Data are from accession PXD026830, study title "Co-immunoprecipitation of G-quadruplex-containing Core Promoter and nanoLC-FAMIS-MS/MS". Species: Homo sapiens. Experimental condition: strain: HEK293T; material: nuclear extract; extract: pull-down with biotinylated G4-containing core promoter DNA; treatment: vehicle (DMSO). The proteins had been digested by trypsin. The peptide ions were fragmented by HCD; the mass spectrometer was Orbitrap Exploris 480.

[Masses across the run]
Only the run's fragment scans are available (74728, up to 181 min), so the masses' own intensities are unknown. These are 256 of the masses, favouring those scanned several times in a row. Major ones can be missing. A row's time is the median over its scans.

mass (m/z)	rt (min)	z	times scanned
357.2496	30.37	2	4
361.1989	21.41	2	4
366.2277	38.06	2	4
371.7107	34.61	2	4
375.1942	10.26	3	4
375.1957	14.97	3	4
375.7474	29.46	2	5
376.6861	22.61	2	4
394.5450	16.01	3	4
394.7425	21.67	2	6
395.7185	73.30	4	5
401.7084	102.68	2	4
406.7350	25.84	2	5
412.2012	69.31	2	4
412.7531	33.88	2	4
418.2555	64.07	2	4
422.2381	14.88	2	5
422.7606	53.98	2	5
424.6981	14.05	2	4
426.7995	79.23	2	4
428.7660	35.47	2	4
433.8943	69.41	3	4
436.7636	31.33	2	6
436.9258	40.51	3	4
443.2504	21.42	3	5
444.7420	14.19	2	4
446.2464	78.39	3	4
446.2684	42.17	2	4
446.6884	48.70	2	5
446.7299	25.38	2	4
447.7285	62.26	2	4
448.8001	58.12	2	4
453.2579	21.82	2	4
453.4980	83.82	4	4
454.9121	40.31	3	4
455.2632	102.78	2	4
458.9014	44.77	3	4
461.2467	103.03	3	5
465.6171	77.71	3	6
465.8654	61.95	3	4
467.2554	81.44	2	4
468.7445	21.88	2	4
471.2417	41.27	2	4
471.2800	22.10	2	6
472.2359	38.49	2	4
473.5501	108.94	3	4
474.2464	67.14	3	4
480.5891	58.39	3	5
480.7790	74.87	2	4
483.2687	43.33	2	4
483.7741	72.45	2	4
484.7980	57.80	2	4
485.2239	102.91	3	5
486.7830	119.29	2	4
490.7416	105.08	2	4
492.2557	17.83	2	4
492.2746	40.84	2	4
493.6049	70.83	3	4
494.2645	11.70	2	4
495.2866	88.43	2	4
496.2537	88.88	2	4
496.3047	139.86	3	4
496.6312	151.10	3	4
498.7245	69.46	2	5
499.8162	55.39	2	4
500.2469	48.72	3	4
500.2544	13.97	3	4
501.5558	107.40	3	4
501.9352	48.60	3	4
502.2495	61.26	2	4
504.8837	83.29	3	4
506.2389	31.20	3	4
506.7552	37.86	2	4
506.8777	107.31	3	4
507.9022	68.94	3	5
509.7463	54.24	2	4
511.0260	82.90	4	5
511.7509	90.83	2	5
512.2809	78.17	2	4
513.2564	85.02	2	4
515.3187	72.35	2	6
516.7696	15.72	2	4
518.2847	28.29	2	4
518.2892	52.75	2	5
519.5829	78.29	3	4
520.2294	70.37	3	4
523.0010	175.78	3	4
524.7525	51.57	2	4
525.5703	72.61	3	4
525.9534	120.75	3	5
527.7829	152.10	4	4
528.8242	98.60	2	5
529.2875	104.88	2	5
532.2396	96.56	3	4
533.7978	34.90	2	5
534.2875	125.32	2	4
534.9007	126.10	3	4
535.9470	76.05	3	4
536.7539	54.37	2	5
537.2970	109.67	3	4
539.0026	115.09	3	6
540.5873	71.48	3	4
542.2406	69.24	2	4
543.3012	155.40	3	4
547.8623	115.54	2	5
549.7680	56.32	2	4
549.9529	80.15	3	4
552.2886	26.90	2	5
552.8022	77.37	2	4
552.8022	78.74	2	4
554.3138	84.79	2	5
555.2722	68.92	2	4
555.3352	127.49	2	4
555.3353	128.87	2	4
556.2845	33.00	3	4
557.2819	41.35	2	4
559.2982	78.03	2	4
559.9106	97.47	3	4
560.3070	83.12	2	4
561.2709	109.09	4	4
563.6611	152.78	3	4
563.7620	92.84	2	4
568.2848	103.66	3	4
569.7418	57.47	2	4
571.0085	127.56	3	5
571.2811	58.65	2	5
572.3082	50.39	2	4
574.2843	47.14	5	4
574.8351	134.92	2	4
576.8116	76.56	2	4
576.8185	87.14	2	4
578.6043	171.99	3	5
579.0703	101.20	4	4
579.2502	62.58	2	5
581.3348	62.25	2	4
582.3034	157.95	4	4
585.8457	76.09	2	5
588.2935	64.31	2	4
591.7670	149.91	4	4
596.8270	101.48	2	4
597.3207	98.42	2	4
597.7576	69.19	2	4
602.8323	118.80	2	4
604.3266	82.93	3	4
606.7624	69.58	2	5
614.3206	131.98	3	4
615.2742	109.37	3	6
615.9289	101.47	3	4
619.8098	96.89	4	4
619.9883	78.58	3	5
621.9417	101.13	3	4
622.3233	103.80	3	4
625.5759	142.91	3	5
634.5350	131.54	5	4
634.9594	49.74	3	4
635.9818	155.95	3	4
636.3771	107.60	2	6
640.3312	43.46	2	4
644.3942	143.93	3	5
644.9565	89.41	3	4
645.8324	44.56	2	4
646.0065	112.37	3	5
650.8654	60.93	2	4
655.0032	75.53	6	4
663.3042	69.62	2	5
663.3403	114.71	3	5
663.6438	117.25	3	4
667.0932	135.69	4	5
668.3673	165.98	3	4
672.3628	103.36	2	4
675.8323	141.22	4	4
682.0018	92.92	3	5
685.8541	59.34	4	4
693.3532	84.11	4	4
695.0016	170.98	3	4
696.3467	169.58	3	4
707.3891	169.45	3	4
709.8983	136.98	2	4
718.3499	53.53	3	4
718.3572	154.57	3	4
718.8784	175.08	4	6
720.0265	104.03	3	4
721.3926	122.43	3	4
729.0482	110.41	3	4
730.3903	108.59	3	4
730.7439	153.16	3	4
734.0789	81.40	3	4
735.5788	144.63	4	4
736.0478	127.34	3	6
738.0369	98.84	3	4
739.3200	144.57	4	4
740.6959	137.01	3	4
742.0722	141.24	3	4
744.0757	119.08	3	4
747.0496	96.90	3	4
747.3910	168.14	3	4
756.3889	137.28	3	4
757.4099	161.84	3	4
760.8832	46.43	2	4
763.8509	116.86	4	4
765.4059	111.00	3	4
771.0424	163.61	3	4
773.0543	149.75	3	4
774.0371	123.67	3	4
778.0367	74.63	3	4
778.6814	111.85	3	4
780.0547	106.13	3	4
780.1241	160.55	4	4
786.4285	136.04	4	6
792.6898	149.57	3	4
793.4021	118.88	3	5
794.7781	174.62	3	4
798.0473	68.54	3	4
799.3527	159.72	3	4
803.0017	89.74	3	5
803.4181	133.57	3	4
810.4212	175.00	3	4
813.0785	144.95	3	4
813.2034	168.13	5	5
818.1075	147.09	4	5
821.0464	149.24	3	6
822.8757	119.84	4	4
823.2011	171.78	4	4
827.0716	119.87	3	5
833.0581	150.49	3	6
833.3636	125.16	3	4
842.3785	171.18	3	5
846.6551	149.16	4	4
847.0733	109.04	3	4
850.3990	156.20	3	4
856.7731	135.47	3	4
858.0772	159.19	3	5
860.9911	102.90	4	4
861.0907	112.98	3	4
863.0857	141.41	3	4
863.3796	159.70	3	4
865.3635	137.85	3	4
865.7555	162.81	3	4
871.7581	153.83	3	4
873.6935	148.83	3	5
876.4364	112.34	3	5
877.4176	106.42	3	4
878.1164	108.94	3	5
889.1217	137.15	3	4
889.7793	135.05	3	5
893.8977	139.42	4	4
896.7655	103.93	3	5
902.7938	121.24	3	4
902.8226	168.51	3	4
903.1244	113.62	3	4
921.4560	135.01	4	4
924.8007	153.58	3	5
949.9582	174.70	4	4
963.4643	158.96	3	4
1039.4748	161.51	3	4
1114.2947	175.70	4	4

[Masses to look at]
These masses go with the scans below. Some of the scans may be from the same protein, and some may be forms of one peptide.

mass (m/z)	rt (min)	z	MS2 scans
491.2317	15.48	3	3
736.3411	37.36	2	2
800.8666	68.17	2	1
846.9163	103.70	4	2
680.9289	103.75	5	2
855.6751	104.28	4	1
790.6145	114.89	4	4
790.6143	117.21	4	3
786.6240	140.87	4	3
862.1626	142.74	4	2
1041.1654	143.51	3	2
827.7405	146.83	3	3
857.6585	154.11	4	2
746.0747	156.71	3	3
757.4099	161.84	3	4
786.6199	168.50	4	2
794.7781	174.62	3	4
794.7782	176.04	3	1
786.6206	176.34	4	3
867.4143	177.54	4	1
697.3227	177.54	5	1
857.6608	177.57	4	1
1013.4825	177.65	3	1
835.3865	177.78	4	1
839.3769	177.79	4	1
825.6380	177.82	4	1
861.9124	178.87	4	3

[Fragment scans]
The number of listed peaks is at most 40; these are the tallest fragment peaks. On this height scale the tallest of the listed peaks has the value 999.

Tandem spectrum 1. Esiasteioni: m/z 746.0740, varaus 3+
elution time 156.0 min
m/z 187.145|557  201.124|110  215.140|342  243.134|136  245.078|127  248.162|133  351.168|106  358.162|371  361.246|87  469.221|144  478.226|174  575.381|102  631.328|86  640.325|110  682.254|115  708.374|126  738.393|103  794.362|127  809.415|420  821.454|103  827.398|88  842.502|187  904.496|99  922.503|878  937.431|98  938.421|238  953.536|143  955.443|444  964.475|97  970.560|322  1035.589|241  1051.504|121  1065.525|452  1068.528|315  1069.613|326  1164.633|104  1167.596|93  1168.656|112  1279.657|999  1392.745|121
Peaks accounted for:
- 248.16: y2
- 361.25: y3
- 469.22: b7-H2O++
- 478.23: b7++
- 575.38: y5
- 640.33: b5
- 842.50: y8
- 937.43: b7-H2O
- 938.42: b7-NH3
- 953.54: y9-NH3
- 955.44: b7
- 970.56: y9
- 1051.50: b8-NH3
- 1068.53: b8
- 1167.60: b9
Putative peptide: QLNHFWEIVVQD[Dehydrated]GITLITK
P(correct): 0.75
Alternative assignments: QLNHFWEIVVQDGIT[Dehydrated]LITK (0.10)
The site of the modification is ambiguous.
Source protein: X-ray repair cross-complementing protein 5 (XRCC5, P13010)

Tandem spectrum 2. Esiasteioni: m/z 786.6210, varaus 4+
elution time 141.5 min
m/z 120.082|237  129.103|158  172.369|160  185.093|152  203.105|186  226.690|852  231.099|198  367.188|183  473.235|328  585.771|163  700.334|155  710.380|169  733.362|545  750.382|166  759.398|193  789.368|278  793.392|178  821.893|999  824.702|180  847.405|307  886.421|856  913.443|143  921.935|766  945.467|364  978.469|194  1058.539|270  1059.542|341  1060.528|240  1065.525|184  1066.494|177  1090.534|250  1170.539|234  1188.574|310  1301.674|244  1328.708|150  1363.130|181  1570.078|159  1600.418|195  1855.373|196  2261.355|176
Peaks accounted for: nothing assigned
Putative peptide: unassigned

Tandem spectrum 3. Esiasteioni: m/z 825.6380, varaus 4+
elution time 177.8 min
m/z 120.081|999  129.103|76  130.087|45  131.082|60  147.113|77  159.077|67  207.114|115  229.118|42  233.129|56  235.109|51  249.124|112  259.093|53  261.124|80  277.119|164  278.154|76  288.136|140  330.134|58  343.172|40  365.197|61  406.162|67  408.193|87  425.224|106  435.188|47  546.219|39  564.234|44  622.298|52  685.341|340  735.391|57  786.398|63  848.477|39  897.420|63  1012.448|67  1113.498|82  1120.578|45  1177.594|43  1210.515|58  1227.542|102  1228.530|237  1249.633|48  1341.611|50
Peaks accounted for:
- 120.08: immonium F
- 129.10: y1-H2O
- 130.09: y1-NH3
- 131.08: a2
- 147.11: y1
- 159.08: b2
- 207.11: int. SF-CO
- 229.12: int. LD
- 235.11: int. SF
- 249.12: int. FE-CO
- 259.09: int. EE
- 261.12: y2-NH3
- 277.12: int. FE
- 278.15: y2
- 288.14: b3-H2O
- 330.13: int. EEA
- 343.17: y5++
- 365.20: int. INH
- 406.16: int. FEE
- 408.19: y3-NH3
- 425.22: y3
- 435.19: b4
- 546.22: b5-H2O
- 564.23: b5
- 685.34: y5
- 897.42: y7-H2O
- 1012.45: y8
- 1113.50: y9
- 1210.52: y10-H2O
- 1228.53: y10
- 1341.61: y11
Putative peptide: ASFEEASNQLINHIEQFLDTN[Ammonia-loss]ETPYFMK
P(correct): 0.40
Source protein: X-ray repair cross-complementing protein 5 (XRCC5, P13010), if the peptide is right

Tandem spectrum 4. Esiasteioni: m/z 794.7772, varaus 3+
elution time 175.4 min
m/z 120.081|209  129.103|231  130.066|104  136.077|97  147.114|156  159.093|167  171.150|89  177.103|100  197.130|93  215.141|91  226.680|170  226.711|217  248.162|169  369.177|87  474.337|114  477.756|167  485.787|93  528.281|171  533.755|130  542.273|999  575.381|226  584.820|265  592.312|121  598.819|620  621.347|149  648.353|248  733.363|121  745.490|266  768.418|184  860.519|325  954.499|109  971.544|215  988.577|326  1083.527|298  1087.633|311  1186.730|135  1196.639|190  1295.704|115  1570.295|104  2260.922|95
Peaks accounted for:
- 120.08: immonium F
- 129.10: y1-H2O
- 147.11: y1
- 159.09: immonium W
- 197.13: int. IT-H2O
- 215.14: int. IT
- 248.16: y2
- 474.34: y4
- 477.76: b7++
- 485.79: y9-H2O++
- 533.76: b8-NH3++
- 542.27: b8++
- 575.38: y5
- 598.82: b9++
- 621.35: b5
- 648.35: b10++
- 745.49: y7
- 768.42: b6
- 860.52: y8
- 954.50: b7
- 971.54: y9-NH3
- 988.58: y9
- 1083.53: b8
- 1087.63: y10
- 1186.73: y11
- 1196.64: b9
- 1295.70: b10
Putative peptide: KQLNHFWEIVVQDGITLITK
P(correct): 0.99
Source protein: X-ray repair cross-complementing protein 5 (XRCC5, P13010)

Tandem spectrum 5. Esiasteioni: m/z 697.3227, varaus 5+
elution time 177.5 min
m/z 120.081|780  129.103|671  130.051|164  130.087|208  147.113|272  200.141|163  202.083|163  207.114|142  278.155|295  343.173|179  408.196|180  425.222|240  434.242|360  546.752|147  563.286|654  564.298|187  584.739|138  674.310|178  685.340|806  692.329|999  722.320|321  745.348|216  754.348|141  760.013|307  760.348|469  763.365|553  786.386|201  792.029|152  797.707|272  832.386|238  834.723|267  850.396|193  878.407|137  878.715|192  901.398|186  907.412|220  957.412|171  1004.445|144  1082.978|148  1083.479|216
Peaks accounted for:
- 120.08: immonium F
- 129.10: y1-H2O
- 130.09: y1-NH3
- 147.11: y1
- 200.14: b2
- 202.08: int. SN
- 278.16: y2
- 343.17: y5++
- 408.20: y3-NH3
- 425.22: y3
- 434.24: b4
- 546.75: b10++
- 563.29: b5
- 674.31: b6-H2O
- 685.34: y5
- 692.33: b6
- 722.32: y17+++
- 745.35: b7-H2O
- 760.01: y18+++
- 760.35: y18+++ isotope
- 763.37: b7
- 786.39: y6
- 797.71: y19+++
- 832.39: b8-H2O
- 850.40: b8
- 878.41: y21+++
- 907.41: y22+++
- 957.41: y15++
- 1082.98: y17++
- 1083.48: y17++ isotope
Putative peptide: KASFEEASNQLINHIEQFLDTNETPYFMK, carrying a calcium ion in place of two protons (+37.947 Da) at an undetermined site
P(correct): 0.90
Source protein: X-ray repair cross-complementing protein 5 (XRCC5, P13010)

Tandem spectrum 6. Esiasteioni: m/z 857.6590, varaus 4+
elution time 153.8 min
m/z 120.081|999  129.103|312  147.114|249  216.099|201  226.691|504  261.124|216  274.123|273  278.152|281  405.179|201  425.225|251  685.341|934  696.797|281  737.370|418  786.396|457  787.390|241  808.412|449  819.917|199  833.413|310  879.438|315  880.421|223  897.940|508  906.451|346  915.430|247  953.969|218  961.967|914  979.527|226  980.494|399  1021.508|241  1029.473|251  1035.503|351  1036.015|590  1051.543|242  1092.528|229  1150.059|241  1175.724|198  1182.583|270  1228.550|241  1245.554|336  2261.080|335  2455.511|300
Peaks accounted for:
- 120.08: immonium F
- 129.10: y1-H2O
- 147.11: y1
- 216.10: int. TN
- 261.12: y2-NH3
- 278.15: y2
- 405.18: int. EQF
- 425.23: y3
- 685.34: y5
- 786.40: y6
- 833.41: b15++
- 897.94: b16++
- 915.43: y7
- 961.97: b17++
- 1029.47: y8
- 1035.50: b18++
- 1245.55: y10
Putative peptide: KASFEEASNQLIN[Ammonia-loss]HIEQFLDTNETPYFMK
P(correct): 0.15
Alternative assignments: KASFEEASN[Ammonia-loss]QLINHIEQFLDTNETPYFMK (0.10); KASFEEASNQ[Ammonia-loss]LINHIEQFLDTNETPYFMK (0.05)
The site of the modification is ambiguous.
Source protein: X-ray repair cross-complementing protein 5 (XRCC5, P13010), if the peptide is right

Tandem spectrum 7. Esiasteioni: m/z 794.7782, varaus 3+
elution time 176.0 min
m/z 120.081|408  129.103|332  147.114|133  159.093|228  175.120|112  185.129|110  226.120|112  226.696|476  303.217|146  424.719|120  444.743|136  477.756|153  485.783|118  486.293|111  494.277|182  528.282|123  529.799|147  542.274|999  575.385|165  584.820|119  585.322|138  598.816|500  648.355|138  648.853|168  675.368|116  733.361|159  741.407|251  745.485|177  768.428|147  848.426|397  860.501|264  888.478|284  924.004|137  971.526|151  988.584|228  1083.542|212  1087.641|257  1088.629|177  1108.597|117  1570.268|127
The same precursor as scan 4. The peaks in common include scan 4's b9++, b10++, y1, y5, y7, y8, y9 and y10.
Peaks accounted for:
- 120.08: immonium F
- 129.10: y1-H2O
- 147.11: y1
- 159.09: immonium W
- 477.76: b7++
- 485.78: y9-H2O++
- 528.28: int. WEIV
- 542.27: b8++
- 575.39: y5
- 598.82: b9++
- 648.36: b10++
- 648.85: b10++ isotope
- 745.49: y7
- 768.43: b6
- 860.50: y8
- 971.53: y9-NH3
- 988.58: y9
- 1083.54: b8
- 1087.64: y10
Putative peptide: KQLNHFWEIVVQDGITLITK
P(correct): 0.99
Source protein: X-ray repair cross-complementing protein 5 (XRCC5, P13010)

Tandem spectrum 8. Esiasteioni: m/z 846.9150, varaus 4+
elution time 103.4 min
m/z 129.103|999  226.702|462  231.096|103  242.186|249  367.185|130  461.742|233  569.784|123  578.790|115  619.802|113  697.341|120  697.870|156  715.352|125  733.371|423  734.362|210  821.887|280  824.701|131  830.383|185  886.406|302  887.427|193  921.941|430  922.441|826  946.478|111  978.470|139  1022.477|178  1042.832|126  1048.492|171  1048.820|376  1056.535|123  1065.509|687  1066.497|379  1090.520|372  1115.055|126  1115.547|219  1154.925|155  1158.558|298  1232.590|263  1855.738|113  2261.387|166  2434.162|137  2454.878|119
Peaks accounted for:
- 231.10: int. TE
- 242.19: b2
- 367.19: y6++
- 461.74: b9++
- 569.78: b11-H2O++
- 578.79: b11++
- 619.80: b12-NH3++
- 697.34: b7-NH3
- 715.35: b14++
- 733.37: y6
- 830.38: y7-NH3
- 886.41: y17++
- 921.94: y18++
- 922.44: y18++ isotope
- 946.48: y8
- 978.47: y19++
- 1048.49: y31+++
- 1048.82: y31+++ isotope
- 1065.51: y21++
- 1090.52: y10
- 1115.06: y22++
- 1115.55: y22++ isotope
- 1158.56: y23++
Putative peptide: LKTEQGGAHFSVSSLAEGSVTSVGSVNPAENFR + a sodium ion in place of a proton (+21.982 Da) (site open)
P(correct): 0.40
Source protein: X-ray repair cross-complementing protein 5 (XRCC5, P13010), if the peptide is right

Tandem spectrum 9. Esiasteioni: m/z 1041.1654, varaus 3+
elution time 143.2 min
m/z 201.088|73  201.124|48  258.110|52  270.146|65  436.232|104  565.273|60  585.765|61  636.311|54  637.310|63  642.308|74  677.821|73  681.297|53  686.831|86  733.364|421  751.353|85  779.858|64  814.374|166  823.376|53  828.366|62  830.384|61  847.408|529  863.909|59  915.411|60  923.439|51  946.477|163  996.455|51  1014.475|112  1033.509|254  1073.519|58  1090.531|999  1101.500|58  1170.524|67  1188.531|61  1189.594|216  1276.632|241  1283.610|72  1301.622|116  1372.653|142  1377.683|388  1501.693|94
Peaks accounted for:
- 201.09: int. AE
- 201.12: int. SL
- 258.11: int. EQ
- 436.23: y3
- 565.27: y4
- 585.77: b12-H2O++
- 636.31: y5
- 642.31: b13-H2O++
- 677.82: b14-H2O++
- 681.30: b7
- 686.83: b14++
- 733.36: y6
- 751.35: b15++
- 779.86: b16++
- 814.37: b17-H2O++
- 823.38: b17++
- 828.37: b8
- 830.38: y7-NH3
- 847.41: y7
- 863.91: b18-H2O++
- 923.44: b19++
- 946.48: y8
- 996.46: b10-H2O
- 1014.48: b10
- 1033.51: y9
- 1090.53: y10
- 1101.50: b11
- 1170.52: b12-H2O
- 1188.53: b12
- 1189.59: y11
- 1276.63: y12
- 1283.61: b13-H2O
- 1301.62: b13
- 1372.65: b14
- 1377.68: y13
- 1501.69: b15
Putative peptide: TEQGGAHFSVSSLAEGSVTSVGSVNPAENFR
P(correct): 0.99
Source protein: X-ray repair cross-complementing protein 5 (XRCC5, P13010)

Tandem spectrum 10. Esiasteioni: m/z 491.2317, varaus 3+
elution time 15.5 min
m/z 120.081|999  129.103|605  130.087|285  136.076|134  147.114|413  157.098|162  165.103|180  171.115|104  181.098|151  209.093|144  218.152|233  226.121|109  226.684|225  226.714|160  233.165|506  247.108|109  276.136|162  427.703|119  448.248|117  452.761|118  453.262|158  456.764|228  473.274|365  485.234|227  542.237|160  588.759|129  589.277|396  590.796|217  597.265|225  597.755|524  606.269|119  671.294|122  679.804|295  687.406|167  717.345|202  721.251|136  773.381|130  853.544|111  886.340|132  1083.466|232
Peaks accounted for:
- 120.08: immonium F
- 129.10: y1-H2O
- 130.09: y1-NH3
- 147.11: y1
- 218.15: y2
- 233.17: a2
- 276.14: int. FQ
- 427.70: y8++
- 473.27: y5
- 485.23: precursor-H2O+++
- 542.24: y10++
- 597.27: y11-H2O++
- 597.76: y11-NH3++
- 606.27: y11++
- 671.29: y12-NH3++
- 679.80: y12++
- 717.35: y7
- 1083.47: y10
Putative peptide: IFQDNHEDGPTAK
P(correct): 0.99
Source protein: X-ray repair cross-complementing protein 5 (XRCC5, P13010)

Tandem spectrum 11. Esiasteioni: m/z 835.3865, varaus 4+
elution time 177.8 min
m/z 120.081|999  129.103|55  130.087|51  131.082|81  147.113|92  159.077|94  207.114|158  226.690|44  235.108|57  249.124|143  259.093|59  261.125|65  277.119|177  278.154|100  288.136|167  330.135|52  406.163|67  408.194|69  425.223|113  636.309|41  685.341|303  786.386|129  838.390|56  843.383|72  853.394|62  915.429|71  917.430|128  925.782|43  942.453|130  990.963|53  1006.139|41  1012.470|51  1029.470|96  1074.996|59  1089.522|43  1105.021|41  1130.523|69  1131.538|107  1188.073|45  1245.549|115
Against scan 5, this peptide measures about 144.06 Da lighter. Shared peaks include scan 5's y1, y2, y3, y5 and y6.
Peaks accounted for:
- 120.08: immonium F
- 129.10: y1-H2O
- 130.09: y1-NH3
- 131.08: a2
- 147.11: y1
- 159.08: b2
- 207.11: int. SF-CO
- 235.11: int. SF
- 249.12: int. FE-CO
- 259.09: int. EE
- 261.13: y2-NH3
- 277.12: int. FE
- 278.15: y2
- 288.14: b3-H2O
- 406.16: int. FEE
- 408.19: y3-NH3
- 425.22: y3
- 685.34: y5
- 786.39: y6
- 853.39: b15++
- 915.43: y7
- 917.43: b16++
- 925.78: y23+++
- 990.96: b17++
- 1029.47: y8
- 1075.00: y17++
- 1105.02: b19++
- 1130.52: y9
- 1131.54: y18++
- 1188.07: y19++
- 1245.55: y10
Putative peptide: ASFEEASNQLINHIEQFLDTNETPYFMK and a sodium ion in place of a proton (+21.982 Da), position not fixed by the fragments
P(correct): 0.90
Source protein: X-ray repair cross-complementing protein 5 (XRCC5, P13010)

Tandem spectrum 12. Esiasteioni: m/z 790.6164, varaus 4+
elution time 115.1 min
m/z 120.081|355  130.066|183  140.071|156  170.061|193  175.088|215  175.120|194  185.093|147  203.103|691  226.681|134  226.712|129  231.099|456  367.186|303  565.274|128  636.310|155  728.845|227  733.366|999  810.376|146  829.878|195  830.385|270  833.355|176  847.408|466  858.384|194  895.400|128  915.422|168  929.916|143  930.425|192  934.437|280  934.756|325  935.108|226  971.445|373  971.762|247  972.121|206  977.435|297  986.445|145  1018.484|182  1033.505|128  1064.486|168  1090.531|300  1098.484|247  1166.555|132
Peaks accounted for:
- 120.08: immonium F
- 175.12: y1
- 203.10: a2
- 231.10: b2
- 367.19: y6++
- 565.27: y4
- 636.31: y5
- 733.37: y6
- 830.39: y7-NH3
- 833.36: b17-H2O++
- 847.41: y7
- 915.42: y27+++
- 929.92: y18++
- 930.43: y18++ isotope
- 934.44: y28+++
- 1033.51: y9
- 1064.49: y21-H2O++
- 1090.53: y10
- 1098.48: b23-H2O++
- 1166.56: y23++
Putative peptide: TEQGGAHFSVSSLAEGSVTSVGSVNPAENFR + a potassium ion in place of a proton (+37.956 Da) (site open)
P(correct): 0.40
Source protein: X-ray repair cross-complementing protein 5 (XRCC5, P13010), if the peptide is right

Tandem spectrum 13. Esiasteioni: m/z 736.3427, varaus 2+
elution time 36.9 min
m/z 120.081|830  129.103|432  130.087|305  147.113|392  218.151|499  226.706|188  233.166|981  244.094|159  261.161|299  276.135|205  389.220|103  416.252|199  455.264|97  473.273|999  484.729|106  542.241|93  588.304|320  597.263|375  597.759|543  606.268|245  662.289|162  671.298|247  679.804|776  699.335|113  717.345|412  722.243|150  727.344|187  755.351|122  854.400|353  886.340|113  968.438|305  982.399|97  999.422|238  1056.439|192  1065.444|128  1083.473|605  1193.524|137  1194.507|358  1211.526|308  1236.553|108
Same neutral mass as scan 10, in a different charge state, but 21 min later. The peaks in common include scan 10's y1, y2, y5, y7, y10, y10++, y11++ and y12++.
Peaks accounted for:
- 120.08: immonium F
- 129.10: y1-H2O
- 130.09: y1-NH3
- 147.11: y1
- 218.15: y2
- 233.17: a2
- 244.09: int. QD
- 261.16: b2
- 276.14: int. FQ
- 389.22: b3
- 416.25: y4
- 455.26: y5-H2O
- 473.27: y5
- 484.73: y9++
- 542.24: y10++
- 588.30: y6
- 597.26: y11-H2O++
- 597.76: y11-NH3++
- 606.27: y11++
- 671.30: y12-NH3++
- 679.80: y12++
- 699.34: y7-H2O
- 717.35: y7
- 727.34: precursor-H2O++
- 755.35: b6
- 854.40: y8
- 968.44: y9
- 982.40: b8-NH3
- 999.42: b8
- 1056.44: b9
- 1083.47: y10
- 1193.52: y11-H2O
- 1194.51: y11-NH3
- 1211.53: y11
Putative peptide: IFQDNHEDGPTAK
P(correct): 0.99
Source protein: X-ray repair cross-complementing protein 5 (XRCC5, P13010)

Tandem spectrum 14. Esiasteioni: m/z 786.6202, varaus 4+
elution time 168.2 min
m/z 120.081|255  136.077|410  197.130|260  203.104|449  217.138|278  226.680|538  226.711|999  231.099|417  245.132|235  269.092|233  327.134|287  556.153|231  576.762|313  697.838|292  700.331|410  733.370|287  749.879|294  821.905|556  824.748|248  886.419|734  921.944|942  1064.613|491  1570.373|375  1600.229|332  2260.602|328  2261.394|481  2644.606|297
Peaks accounted for:
- 120.08: immonium F
- 203.10: a2
- 231.10: b2
- 700.33: y13++
- 749.88: y14++
- 821.91: y16++
- 886.42: y17++
- 921.94: y18++
Putative peptide: TEQGGAHFSVSSLAEGSVTSVGSVNPAENFR, carrying a sodium ion in place of a proton (+21.982 Da) at an undetermined site
P(correct): 0.40
Source protein: X-ray repair cross-complementing protein 5 (XRCC5, P13010), if the peptide is right

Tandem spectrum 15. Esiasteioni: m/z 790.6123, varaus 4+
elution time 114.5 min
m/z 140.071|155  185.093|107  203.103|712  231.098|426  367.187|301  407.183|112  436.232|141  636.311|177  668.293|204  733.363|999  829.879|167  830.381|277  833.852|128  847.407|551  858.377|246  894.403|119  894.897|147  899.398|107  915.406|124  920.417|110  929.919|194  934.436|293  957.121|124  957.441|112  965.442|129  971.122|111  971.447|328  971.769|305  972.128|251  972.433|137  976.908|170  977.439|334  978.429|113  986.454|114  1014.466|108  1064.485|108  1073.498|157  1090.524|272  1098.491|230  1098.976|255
Peaks accounted for:
- 203.10: a2
- 231.10: b2
- 367.19: y6++
- 436.23: y3
- 636.31: y5
- 733.36: y6
- 830.38: y7-NH3
- 847.41: y7
- 894.40: y17++
- 894.90: y17++ isotope
- 915.41: b9
- 929.92: y18++
- 934.44: y28+++
- 986.45: y19++
- 1014.47: b10
- 1064.49: y21-H2O++
- 1073.50: y21++
- 1090.52: y10
- 1098.49: b23-H2O++
- 1098.98: b23-NH3++
Putative peptide: TEQGGAHFSVSSLAEGSVTSVGSVNPAENFR and a calcium ion in place of two protons (+37.947 Da), position not fixed by the fragments
P(correct): 0.40
Source protein: X-ray repair cross-complementing protein 5 (XRCC5, P13010), if the peptide is right

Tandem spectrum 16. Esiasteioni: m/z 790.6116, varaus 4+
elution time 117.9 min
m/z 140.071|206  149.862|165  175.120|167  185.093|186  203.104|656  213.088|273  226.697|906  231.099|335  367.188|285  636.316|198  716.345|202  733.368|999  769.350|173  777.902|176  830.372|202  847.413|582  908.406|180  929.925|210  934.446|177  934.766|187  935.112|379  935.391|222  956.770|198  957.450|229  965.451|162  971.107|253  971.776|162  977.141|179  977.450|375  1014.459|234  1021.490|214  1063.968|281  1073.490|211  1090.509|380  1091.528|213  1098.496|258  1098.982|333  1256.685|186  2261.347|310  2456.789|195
Peaks accounted for:
- 175.12: y1
- 203.10: a2
- 213.09: b2-H2O
- 231.10: b2
- 367.19: y6++
- 636.32: y5
- 716.35: y6-NH3
- 733.37: y6
- 830.37: y7-NH3
- 847.41: y7
- 929.93: y18++
- 934.45: y28+++
- 977.14: y29+++
- 977.45: y19-H2O++
- 1014.46: b10
- 1063.97: b22++
- 1073.49: y21++
- 1090.51: y10
- 1098.50: b23-H2O++
- 1098.98: b23-NH3++
Putative peptide: TEQGGAHFSVSSLAEGSVTSVGSVNPAENFR with a calcium ion in place of two protons (+37.947 Da) (unlocalised)
P(correct): 0.40
Source protein: X-ray repair cross-complementing protein 5 (XRCC5, P13010), if the peptide is right

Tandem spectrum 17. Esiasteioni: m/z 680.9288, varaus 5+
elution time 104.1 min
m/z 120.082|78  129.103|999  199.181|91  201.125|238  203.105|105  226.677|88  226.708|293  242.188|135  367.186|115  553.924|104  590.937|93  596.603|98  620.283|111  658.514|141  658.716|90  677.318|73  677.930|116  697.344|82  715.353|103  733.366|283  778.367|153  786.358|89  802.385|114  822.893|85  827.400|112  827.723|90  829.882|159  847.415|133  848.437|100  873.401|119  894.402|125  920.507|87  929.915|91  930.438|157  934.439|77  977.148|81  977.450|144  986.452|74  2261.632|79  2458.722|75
Peaks accounted for:
- 120.08: immonium F
- 242.19: b2
- 367.19: y6++
- 677.32: precursor-H2O^5
- 697.34: b7-NH3
- 715.35: b14++
- 733.37: y6
- 802.39: y16-NH3++
- 847.42: y7
- 894.40: y17++
- 929.92: y18++
- 934.44: y28+++
- 977.45: y19-H2O++
- 986.45: y19++
Putative peptide: LKTEQGGAHFSVSSLAEGSVTSVGSVNPAENFR, carrying a potassium ion in place of a proton (+37.956 Da) at an undetermined site
P(correct): 0.40
Source protein: X-ray repair cross-complementing protein 5 (XRCC5, P13010), if the peptide is right

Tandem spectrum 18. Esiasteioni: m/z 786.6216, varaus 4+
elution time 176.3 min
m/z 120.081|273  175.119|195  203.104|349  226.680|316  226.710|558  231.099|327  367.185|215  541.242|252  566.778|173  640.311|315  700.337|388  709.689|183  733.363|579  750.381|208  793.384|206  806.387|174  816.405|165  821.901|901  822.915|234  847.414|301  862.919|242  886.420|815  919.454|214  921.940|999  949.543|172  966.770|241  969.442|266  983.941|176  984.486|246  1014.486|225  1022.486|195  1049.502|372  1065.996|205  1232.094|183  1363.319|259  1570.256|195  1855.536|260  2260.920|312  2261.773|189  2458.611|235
Peaks accounted for: nothing assigned
Putative peptide: not identified

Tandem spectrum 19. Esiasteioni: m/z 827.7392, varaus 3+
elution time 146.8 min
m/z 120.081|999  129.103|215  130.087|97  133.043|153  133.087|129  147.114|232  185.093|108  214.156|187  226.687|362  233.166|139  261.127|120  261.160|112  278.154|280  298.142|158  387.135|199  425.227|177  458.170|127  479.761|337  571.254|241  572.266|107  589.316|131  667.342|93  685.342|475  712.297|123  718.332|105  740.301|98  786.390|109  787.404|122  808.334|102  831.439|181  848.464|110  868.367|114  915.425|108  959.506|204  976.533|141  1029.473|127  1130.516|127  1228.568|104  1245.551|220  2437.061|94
Relative to scan 11, the neutral mass is about 857.32 Da lighter. Shared peaks include that scan's y2, y3, y5, y6, y7, y8, y9 and y10.
Peaks accounted for:
- 120.08: immonium F
- 129.10: y1-H2O
- 130.09: y1-NH3
- 147.11: y1
- 214.16: a2
- 233.17: int. FL-CO
- 261.13: y2-NH3
- 261.16: int. FL
- 278.15: y2
- 425.23: y3
- 479.76: b8-H2O++
- 571.25: y4-NH3
- 589.32: b5-NH3
- 667.34: b11-H2O++
- 685.34: y5
- 786.39: y6
- 831.44: b7-NH3
- 848.46: b7
- 915.43: y7
- 959.51: b8-NH3
- 976.53: b8
- 1029.47: y8
- 1130.52: y9
- 1245.55: y10
Putative peptide: QLINHIEQFLDTNETPYFMK
P(correct): 0.99
Source protein: X-ray repair cross-complementing protein 5 (XRCC5, P13010)

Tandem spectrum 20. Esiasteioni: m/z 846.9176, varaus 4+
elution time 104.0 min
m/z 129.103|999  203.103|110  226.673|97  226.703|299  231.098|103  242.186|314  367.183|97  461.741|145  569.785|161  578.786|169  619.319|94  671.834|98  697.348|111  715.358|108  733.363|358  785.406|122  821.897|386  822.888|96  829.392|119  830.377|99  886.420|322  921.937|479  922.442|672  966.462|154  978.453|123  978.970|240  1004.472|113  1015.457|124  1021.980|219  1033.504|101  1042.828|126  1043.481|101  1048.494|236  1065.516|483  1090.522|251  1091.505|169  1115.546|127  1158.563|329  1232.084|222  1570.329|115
Peaks accounted for:
- 203.10: int. TE-CO
- 231.10: int. TE
- 242.19: b2
- 367.18: y6++
- 461.74: b9++
- 569.79: b11-H2O++
- 578.79: b11++
- 619.32: b12-H2O++
- 671.83: b13++
- 697.35: b7-NH3
- 715.36: b14++
- 733.36: y6
- 785.41: b8
- 829.39: y7-H2O
- 830.38: y7-NH3
- 886.42: y17++
- 921.94: y18++
- 922.44: y18++ isotope
- 1004.47: b20++
- 1021.98: y20++
- 1033.50: y9
- 1048.49: y31+++
- 1065.52: y21++
- 1090.52: y10
- 1158.56: y23++
- 1232.08: y24++
Putative peptide: LKTEQGGAHFSVSSLAEGSVTSVGSVNPAENFR with a sodium ion in place of a proton (+21.982 Da) (unlocalised)
P(correct): 0.40
Source protein: X-ray repair cross-complementing protein 5 (XRCC5, P13010), if the peptide is right

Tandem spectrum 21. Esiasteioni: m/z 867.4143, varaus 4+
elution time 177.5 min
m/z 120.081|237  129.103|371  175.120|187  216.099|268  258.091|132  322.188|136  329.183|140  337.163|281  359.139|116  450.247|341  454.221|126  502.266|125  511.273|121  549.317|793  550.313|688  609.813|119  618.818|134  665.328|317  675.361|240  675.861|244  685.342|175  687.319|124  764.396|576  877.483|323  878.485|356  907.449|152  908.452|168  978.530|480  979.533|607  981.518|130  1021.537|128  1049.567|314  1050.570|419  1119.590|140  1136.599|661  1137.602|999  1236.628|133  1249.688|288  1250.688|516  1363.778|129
Peaks accounted for:
- 120.08: immonium F
- 129.10: y1-H2O
- 685.34: y5
- 908.45: b16-H2O++
Putative peptide: KASFEEASNQLINHIEQFLDTNETPYFMK with a sodium ion in place of a proton (+21.982 Da); the site is not settled
P(correct): 0.35
Source protein: X-ray repair cross-complementing protein 5 (XRCC5, P13010), if the peptide is right

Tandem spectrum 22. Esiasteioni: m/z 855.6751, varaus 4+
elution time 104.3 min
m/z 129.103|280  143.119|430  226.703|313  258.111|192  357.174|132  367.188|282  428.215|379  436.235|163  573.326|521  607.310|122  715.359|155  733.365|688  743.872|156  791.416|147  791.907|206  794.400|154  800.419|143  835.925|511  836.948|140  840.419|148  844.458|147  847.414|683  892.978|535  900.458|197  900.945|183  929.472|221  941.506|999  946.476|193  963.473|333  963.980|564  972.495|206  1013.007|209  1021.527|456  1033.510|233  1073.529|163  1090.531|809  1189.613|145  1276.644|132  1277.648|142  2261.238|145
Peaks accounted for:
- 258.11: int. EQ
- 367.19: y6++
- 436.24: y3
- 607.31: b11++
- 715.36: b21+++
- 733.37: y6
- 743.87: b14++
- 791.42: b15-H2O++
- 791.91: b15-NH3++
- 800.42: b15++
- 835.93: b16++
- 847.41: y7
- 900.46: b17++
- 929.47: y8-NH3
- 946.48: y8
- 963.47: b19-H2O++
- 963.98: b19-NH3++
- 972.50: b19++
- 1013.01: b20-H2O++
- 1033.51: y9
- 1073.53: y10-NH3
- 1090.53: y10
- 1189.61: y11
- 1276.64: y12
- 1277.65: y12 isotope
Putative peptide: LKTEQGGAH[Carbamidomethyl]FSVSSLAEGSVTSVGSVNPAENFR
P(correct): 0.20
Alternative assignments: [Carbamidomethyl]-LKTEQGGAHFSVSSLAEGSVTSVGSVNPAENFR (0.05)
The site of the modification is ambiguous.
Source protein: X-ray repair cross-complementing protein 5 (XRCC5, P13010), if the peptide is right

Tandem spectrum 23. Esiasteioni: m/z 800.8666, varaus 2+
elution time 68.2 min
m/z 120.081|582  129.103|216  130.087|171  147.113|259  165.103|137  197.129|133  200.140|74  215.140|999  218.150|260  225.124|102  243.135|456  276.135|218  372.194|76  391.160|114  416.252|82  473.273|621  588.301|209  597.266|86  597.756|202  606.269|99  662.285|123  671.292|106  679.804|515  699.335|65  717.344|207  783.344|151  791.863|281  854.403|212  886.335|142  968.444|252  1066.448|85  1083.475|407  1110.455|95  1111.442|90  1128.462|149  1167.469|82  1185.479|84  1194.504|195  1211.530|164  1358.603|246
Relative to scan 10, the neutral mass is about 129.05 Da heavier. The peaks in common include that scan's y1, y2, y5, y7, y10, y11++ and y12++.
Peaks accounted for:
- 120.08: immonium F
- 129.10: y1-H2O
- 130.09: y1-NH3
- 147.11: y1
- 200.14: y2-H2O
- 215.14: a2
- 218.15: y2
- 225.12: b2-H2O
- 243.14: b2
- 276.14: int. FQ
- 372.19: b3-H2O
- 391.16: int. FQD
- 416.25: y4
- 473.27: y5
- 588.30: y6
- 597.27: y11-H2O++
- 597.76: y11-NH3++
- 606.27: y11++
- 671.29: y12-NH3++
- 679.80: y12++
- 699.34: y7-H2O
- 717.34: y7
- 791.86: precursor-H2O++
- 854.40: y8
- 968.44: y9
- 1066.45: y10-NH3
- 1083.48: y10
- 1110.46: b9-H2O
- 1111.44: b9-NH3
- 1128.46: b9
- 1167.47: b10-H2O
- 1185.48: b10
- 1194.50: y11-NH3
- 1211.53: y11
- 1358.60: y12
Putative peptide: EIFQDNHEDGPTAK
P(correct): 0.99
Source protein: X-ray repair cross-complementing protein 5 (XRCC5, P13010)

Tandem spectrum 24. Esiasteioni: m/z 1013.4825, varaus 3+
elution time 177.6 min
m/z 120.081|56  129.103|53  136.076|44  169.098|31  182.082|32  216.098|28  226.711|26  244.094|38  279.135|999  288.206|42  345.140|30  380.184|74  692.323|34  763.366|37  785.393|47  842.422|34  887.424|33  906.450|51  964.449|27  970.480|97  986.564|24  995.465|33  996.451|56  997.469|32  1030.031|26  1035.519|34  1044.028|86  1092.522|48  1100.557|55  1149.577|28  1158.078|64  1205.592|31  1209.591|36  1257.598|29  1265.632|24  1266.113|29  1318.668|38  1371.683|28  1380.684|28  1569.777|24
Peaks accounted for:
- 120.08: immonium F
- 136.08: immonium Y
- 182.08: y1
- 216.10: int. TN
- 244.09: int. NE
- 279.14: y2
- 345.14: int. TNE
- 380.18: y3
- 692.32: b6
- 763.37: b7
- 785.39: b14++
- 906.45: b16++
- 964.45: b9
- 970.48: b17++
- 1035.52: b18-NH3++
- 1044.03: b18++
- 1092.52: b10
- 1100.56: b19++
- 1149.58: b20-NH3++
- 1158.08: b20++
- 1205.59: b11
- 1265.63: b22++
- 1318.67: b12
- 1371.68: b24-H2O++
- 1380.68: b24++
- 1569.78: b14
Putative peptide: KASFEEASNQLINHIEQFLDTNETPY
P(correct): 0.99
Source protein: X-ray repair cross-complementing protein 5 (XRCC5, P13010)

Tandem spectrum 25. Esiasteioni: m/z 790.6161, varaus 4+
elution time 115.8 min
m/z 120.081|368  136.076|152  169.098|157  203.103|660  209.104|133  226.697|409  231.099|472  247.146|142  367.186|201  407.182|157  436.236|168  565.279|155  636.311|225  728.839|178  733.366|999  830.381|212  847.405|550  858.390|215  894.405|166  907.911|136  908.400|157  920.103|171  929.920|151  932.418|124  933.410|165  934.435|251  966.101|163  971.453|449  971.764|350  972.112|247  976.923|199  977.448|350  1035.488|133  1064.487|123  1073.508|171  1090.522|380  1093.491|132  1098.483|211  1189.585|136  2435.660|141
Peaks accounted for:
- 120.08: immonium F
- 169.10: int. PA
- 203.10: a2
- 209.10: int. AH
- 231.10: b2
- 367.19: y6++
- 436.24: y3
- 565.28: y4
- 636.31: y5
- 733.37: y6
- 830.38: y7-NH3
- 847.41: y7
- 894.41: y17++
- 929.92: y18++
- 933.41: b19-H2O++
- 934.44: y28+++
- 976.92: b20-H2O++
- 977.45: y19-H2O++
- 1064.49: y21-H2O++
- 1073.51: y21++
- 1090.52: y10
- 1098.48: b23-H2O++
- 1189.59: y11
Putative peptide: TEQGGAHFSVSSLAEGSVTSVGSVNPAENFR + a potassium ion in place of a proton (+37.956 Da) (site open)
P(correct): 0.40
Source protein: X-ray repair cross-complementing protein 5 (XRCC5, P13010), if the peptide is right

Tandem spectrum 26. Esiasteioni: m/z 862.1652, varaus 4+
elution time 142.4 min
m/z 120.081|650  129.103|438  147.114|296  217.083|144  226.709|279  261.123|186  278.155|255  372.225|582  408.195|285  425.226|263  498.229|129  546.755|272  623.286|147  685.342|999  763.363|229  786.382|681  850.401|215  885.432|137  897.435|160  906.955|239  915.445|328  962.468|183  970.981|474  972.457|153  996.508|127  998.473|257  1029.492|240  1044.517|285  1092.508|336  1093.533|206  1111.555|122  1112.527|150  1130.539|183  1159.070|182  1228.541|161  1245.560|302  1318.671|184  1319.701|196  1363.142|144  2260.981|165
Against scan 5, this peptide measures about 36.95 Da lighter. Shared peaks include that scan's b7, b8, b10++, y1, y2, y3, y5 and y6.
Peaks accounted for:
- 120.08: immonium F
- 129.10: y1-H2O
- 147.11: y1
- 217.08: int. DT
- 261.12: y2-NH3
- 278.16: y2
- 408.20: y3-NH3
- 425.23: y3
- 546.76: b10++
- 623.29: y10++
- 685.34: y5
- 763.36: b7
- 786.38: y6
- 850.40: b8
- 897.44: y7-H2O
- 906.96: b16++
- 915.45: y7
- 962.47: b17-NH3++
- 970.98: b17++
- 998.47: y16-NH3++
- 1029.49: y8
- 1044.52: b18++
- 1092.51: b10
- 1112.53: y9-H2O
- 1130.54: y9
- 1228.54: y10-NH3
- 1245.56: y10
- 1318.67: b12
Putative peptide: KASFEEASNQLIN[Deamidated]HIEQFLDTNETPYFMK
P(correct): 0.85
Source protein: X-ray repair cross-complementing protein 5 (XRCC5, P13010)

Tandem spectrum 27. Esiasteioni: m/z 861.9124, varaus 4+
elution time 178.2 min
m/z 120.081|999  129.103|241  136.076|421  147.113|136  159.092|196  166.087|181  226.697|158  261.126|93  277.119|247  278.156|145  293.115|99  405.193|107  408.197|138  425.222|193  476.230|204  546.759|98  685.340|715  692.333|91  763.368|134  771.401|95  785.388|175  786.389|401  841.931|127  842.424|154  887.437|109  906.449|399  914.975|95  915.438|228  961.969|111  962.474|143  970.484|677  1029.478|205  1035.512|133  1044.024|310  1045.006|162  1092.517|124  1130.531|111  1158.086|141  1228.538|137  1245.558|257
Relative to scan 26, this peptide measures about 1.01 Da lighter. Recurring here: that scan's y2, y3, y5, y6, y7, y8, y9 and y10. Moved by the same mass, divided by the ion's charge: that scan's b16++ to 906.45, b17++ to 970.48, b18++ to 1044.02.
Peaks accounted for:
- 120.08: immonium F
- 129.10: y1-H2O
- 136.08: immonium Y
- 147.11: y1
- 261.13: y2-NH3
- 277.12: int. FE
- 278.16: y2
- 408.20: y3-NH3
- 425.22: y3
- 546.76: b10++
- 685.34: y5
- 692.33: b6
- 763.37: b7
- 785.39: b14++
- 786.39: y6
- 841.93: b15++
- 906.45: b16++
- 915.44: y7
- 961.97: b17-NH3++
- 962.47: b17-NH3++ isotope
- 970.48: b17++
- 1029.48: y8
- 1035.51: b18-NH3++
- 1044.02: b18++
- 1092.52: b10
- 1130.53: y9
- 1158.09: b20++
- 1228.54: y10-NH3
- 1245.56: y10
Putative peptide: KASFEEASNQLINHIEQFLDTNETPYFMK
P(correct): 0.99
Source protein: X-ray repair cross-complementing protein 5 (XRCC5, P13010)

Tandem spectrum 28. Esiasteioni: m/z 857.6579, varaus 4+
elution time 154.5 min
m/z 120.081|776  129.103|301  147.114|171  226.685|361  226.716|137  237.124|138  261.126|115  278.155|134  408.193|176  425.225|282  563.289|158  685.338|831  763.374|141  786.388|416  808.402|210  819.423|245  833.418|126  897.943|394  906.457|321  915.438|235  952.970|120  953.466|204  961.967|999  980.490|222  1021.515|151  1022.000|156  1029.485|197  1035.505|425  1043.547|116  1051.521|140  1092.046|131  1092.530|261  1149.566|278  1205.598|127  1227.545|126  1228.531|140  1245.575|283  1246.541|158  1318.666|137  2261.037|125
Compared with scan 27, the neutral mass is about 17.02 Da lighter. Recurring here: scan 27's y1, y2, y3, y5, y6, y7, y8 and y10. Moved by the same mass, divided by the ion's charge: that scan's b15++ to 833.42, b16++ to 897.94, b17++ to 961.97, b18++ to 1035.51, b20++ to 1149.57.
Peaks accounted for:
- 120.08: immonium F
- 129.10: y1-H2O
- 147.11: y1
- 261.13: y2-NH3
- 278.16: y2
- 408.19: y3-NH3
- 425.23: y3
- 563.29: b5
- 685.34: y5
- 763.37: b7
- 786.39: y6
- 833.42: b15++
- 897.94: b16++
- 915.44: y7
- 952.97: b17-H2O++
- 953.47: b17-NH3++
- 961.97: b17++
- 1029.49: y8
- 1035.51: b18++
- 1092.05: b19++
- 1149.57: b20++
- 1205.60: b11
- 1227.55: y10-H2O
- 1228.53: y10-NH3
- 1245.58: y10
- 1318.67: b12
Putative peptide: KASFEEASNQLIN[Ammonia-loss]HIEQFLDTNETPYFMK
P(correct): 0.65
Source protein: X-ray repair cross-complementing protein 5 (XRCC5, P13010), if the peptide is right

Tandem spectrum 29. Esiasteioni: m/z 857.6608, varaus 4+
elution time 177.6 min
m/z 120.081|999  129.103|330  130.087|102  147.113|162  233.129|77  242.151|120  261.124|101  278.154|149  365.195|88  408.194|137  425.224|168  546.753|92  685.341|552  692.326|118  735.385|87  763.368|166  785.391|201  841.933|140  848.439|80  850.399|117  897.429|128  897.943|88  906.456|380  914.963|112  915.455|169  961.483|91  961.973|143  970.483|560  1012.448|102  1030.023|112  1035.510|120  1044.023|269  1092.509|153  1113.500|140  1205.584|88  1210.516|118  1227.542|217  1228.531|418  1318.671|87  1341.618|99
Compared with scan 27, this peptide measures about 17.01 Da lighter. Recurring here: that scan's b15++, b16++, b17++, b18++, y1, y2, y3 and y5. Moved by the same mass: scan 27's y9 to 1113.50, y10 to 1228.53.
Peaks accounted for:
- 120.08: immonium F
- 129.10: y1-H2O
- 130.09: y1-NH3
- 147.11: y1
- 242.15: int. QL
- 261.12: y2-NH3
- 278.15: y2
- 365.20: int. INH
- 408.19: y3-NH3
- 425.22: y3
- 546.75: b10++
- 685.34: y5
- 692.33: b6
- 763.37: b7
- 785.39: b14++
- 841.93: b15++
- 850.40: b8
- 897.43: y7-H2O
- 897.94: b16-NH3++
- 906.46: b16++
- 961.48: b17-H2O++
- 961.97: b17-NH3++
- 970.48: b17++
- 1012.45: y8
- 1035.51: b18-NH3++
- 1044.02: b18++
- 1092.51: b10
- 1113.50: y9
- 1205.58: b11
- 1210.52: y10-H2O
- 1228.53: y10
- 1318.67: b12
- 1341.62: y11
Putative peptide: KASFEEASNQLINHIEQFLDTN[Ammonia-loss]ETPYFMK
P(correct): 0.75
Source protein: X-ray repair cross-complementing protein 5 (XRCC5, P13010), if the peptide is right

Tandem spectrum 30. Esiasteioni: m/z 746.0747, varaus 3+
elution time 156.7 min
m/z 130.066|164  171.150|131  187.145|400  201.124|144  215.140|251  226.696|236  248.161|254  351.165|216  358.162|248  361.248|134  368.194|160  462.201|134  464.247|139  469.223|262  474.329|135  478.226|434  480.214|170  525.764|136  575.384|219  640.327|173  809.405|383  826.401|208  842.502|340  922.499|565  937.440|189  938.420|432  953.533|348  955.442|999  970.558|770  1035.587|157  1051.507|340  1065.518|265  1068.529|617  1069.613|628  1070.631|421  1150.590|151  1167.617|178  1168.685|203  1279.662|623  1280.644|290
Compared with scan 4, the neutral mass is about 146.11 Da lighter. Shared peaks include that scan's y2, y4 and y5.
Peaks accounted for:
- 187.15: int. IT-CO
- 215.14: int. IT
- 248.16: y2
- 361.25: y3
- 469.22: b7-H2O++
- 474.33: y4
- 478.23: b7++
- 525.76: b8-H2O++
- 575.38: y5
- 640.33: b5
- 826.40: b6
- 842.50: y8
- 937.44: b7-H2O
- 938.42: b7-NH3
- 953.53: y9-NH3
- 955.44: b7
- 970.56: y9
- 1051.51: b8-NH3
- 1068.53: b8
- 1069.61: y10
- 1168.69: y11
Putative peptide: QLNHFWEIVVQD[Dehydrated]GITLITK
P(correct): 0.75
Alternative assignments: QLNHFWEIVVQDGIT[Dehydrated]LITK (0.10)
The site of the modification is ambiguous.
Source protein: X-ray repair cross-complementing protein 5 (XRCC5, P13010)

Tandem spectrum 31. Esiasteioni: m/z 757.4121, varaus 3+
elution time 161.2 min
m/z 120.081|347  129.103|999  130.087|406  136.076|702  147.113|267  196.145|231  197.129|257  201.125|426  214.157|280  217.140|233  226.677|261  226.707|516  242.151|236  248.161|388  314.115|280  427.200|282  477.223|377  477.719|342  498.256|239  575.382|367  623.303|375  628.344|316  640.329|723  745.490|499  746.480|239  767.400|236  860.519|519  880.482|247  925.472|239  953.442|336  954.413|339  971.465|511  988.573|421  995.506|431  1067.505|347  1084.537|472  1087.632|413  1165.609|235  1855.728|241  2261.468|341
Relative to scan 4, this peptide measures about 112.10 Da lighter. Shared peaks include that scan's y1, y2, y5, y7, y8, y9 and y10. Shifted by that mass: that scan's b9 to 1084.54 (b8 here).
Peaks accounted for:
- 120.08: immonium F
- 129.10: y1-H2O
- 130.09: y1-NH3
- 147.11: y1
- 214.16: a2
- 242.15: b2
- 248.16: y2
- 477.22: b7-H2O++
- 477.72: b7-NH3++
- 575.38: y5
- 623.30: b5-NH3
- 640.33: b5
- 745.49: y7
- 860.52: y8
- 880.48: y15-H2O++
- 953.44: b7-H2O
- 954.41: b7-NH3
- 988.57: y9
- 1067.51: b8-NH3
- 1084.54: b8
- 1087.63: y10
- 1165.61: b9-H2O
Putative peptide: QLNHFW[Oxidation]EIVVQDGITLITK
P(correct): 0.75
Source protein: X-ray repair cross-complementing protein 5 (XRCC5, P13010), if the peptide is right

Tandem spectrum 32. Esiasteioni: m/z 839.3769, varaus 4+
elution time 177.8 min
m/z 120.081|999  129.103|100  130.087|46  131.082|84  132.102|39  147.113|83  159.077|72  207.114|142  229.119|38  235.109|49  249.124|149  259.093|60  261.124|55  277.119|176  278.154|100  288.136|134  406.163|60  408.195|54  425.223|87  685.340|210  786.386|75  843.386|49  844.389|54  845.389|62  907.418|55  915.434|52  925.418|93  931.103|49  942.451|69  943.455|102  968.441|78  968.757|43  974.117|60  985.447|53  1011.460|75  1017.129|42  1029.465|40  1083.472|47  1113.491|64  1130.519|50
Against scan 5, the neutral mass is about 128.10 Da lighter. The peaks in common include scan 5's y1, y2, y3, y5, y6 and y22+++.
Peaks accounted for:
- 120.08: immonium F
- 129.10: y1-H2O
- 130.09: y1-NH3
- 131.08: a2
- 147.11: y1
- 159.08: b2
- 207.11: int. SF-CO
- 229.12: int. LD
- 235.11: int. SF
- 249.12: int. FE-CO
- 259.09: int. EE
- 261.12: y2-NH3
- 277.12: int. FE
- 278.15: y2
- 288.14: b3-H2O
- 406.16: int. FEE
- 408.20: y3-NH3
- 425.22: y3
- 685.34: y5
- 786.39: y6
- 907.42: y22+++
- 915.43: y7
- 925.42: b16++
- 931.10: y23+++
- 974.12: y24+++
- 1011.46: y8-H2O
- 1017.13: y25+++
- 1029.47: y8
- 1113.49: y9-NH3
- 1130.52: y9
Putative peptide: ASFEEASNQLINHIEQFLDTNETPYFMK + a calcium ion in place of two protons (+37.947 Da) (site open)
P(correct): 0.90
Source protein: X-ray repair cross-complementing protein 5 (XRCC5, P13010)

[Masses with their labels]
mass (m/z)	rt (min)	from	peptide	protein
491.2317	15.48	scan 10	IFQDNHEDGPTAK	XRCC5
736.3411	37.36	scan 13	IFQDNHEDGPTAK	XRCC5
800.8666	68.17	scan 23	EIFQDNHEDGPTAK	XRCC5
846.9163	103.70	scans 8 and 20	LKTEQGGAHFSVSSLAEGSVTSVGSVNPAENFR plus a sodium ion in place of a proton (+21.982 Da), site not determined (only a guess)	XRCC5, if the peptide is right
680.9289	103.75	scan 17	LKTEQGGAHFSVSSLAEGSVTSVGSVNPAENFR + a potassium ion in place of a proton (+37.956 Da) (site open) (only a guess)	XRCC5, if the peptide is right
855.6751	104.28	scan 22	LKTEQGGAH[Carbamidomethyl]FSVSSLAEGSVTSVGSVNPAENFR (only a guess)	XRCC5, if the peptide is right
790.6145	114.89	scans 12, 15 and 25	TEQGGAHFSVSSLAEGSVTSVGSVNPAENFR plus a calcium ion in place of two protons (+37.947 Da), site not determined (only a guess)	XRCC5, if the peptide is right
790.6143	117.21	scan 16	TEQGGAHFSVSSLAEGSVTSVGSVNPAENFR, carrying a calcium ion in place of two protons (+37.947 Da) at an undetermined site (only a guess)	XRCC5, if the peptide is right
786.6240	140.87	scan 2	unknown	-
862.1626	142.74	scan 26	KASFEEASNQLIN[Deamidated]HIEQFLDTNETPYFMK	XRCC5
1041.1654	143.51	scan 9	TEQGGAHFSVSSLAEGSVTSVGSVNPAENFR	XRCC5
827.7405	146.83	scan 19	QLINHIEQFLDTNETPYFMK	XRCC5
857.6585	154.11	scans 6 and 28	KASFEEASNQLIN[Ammonia-loss]HIEQFLDTNETPYFMK (uncertain)	XRCC5, if the peptide is right
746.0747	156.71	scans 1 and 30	QLNHFWEIVVQD[Dehydrated]GITLITK (site uncertain)	XRCC5
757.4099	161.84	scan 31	QLNHFW[Oxidation]EIVVQDGITLITK (uncertain)	XRCC5, if the peptide is right
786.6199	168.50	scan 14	TEQGGAHFSVSSLAEGSVTSVGSVNPAENFR plus a sodium ion in place of a proton (+21.982 Da), site not determined (only a guess)	XRCC5, if the peptide is right
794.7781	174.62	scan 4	KQLNHFWEIVVQDGITLITK	XRCC5
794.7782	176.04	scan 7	KQLNHFWEIVVQDGITLITK	XRCC5
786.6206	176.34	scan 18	unknown	-
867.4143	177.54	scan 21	KASFEEASNQLINHIEQFLDTNETPYFMK plus a sodium ion in place of a proton (+21.982 Da), site not determined (only a guess)	XRCC5, if the peptide is right
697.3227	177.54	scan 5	KASFEEASNQLINHIEQFLDTNETPYFMK with a calcium ion in place of two protons (+37.947 Da); the site is not settled	XRCC5
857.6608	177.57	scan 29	KASFEEASNQLINHIEQFLDTN[Ammonia-loss]ETPYFMK (uncertain)	XRCC5, if the peptide is right
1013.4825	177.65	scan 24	KASFEEASNQLINHIEQFLDTNETPY	XRCC5
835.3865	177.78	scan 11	ASFEEASNQLINHIEQFLDTNETPYFMK with a sodium ion in place of a proton (+21.982 Da); the site is not settled	XRCC5
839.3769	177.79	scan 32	ASFEEASNQLINHIEQFLDTNETPYFMK with a calcium ion in place of two protons (+37.947 Da) (unlocalised)	XRCC5
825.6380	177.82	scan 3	ASFEEASNQLINHIEQFLDTN[Ammonia-loss]ETPYFMK (only a guess)	XRCC5, if the peptide is right
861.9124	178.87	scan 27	KASFEEASNQLINHIEQFLDTNETPYFMK	XRCC5

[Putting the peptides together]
- Scans 1, 4, 5, 7, 9, 10, 11, 13, 19, 23, 24, 26, 27, 30 and 32: 9 peptides of X-ray repair cross-complementing protein 5 (XRCC5, P13010). These scans cover residues 552-565, 569-599, 606-634 and 669-688 of its 732 residues. Scans 3, 6, 8, 12, 14, 15, 16, 17, 20, 21, 22, 25, 28, 29 and 31 may belong here too.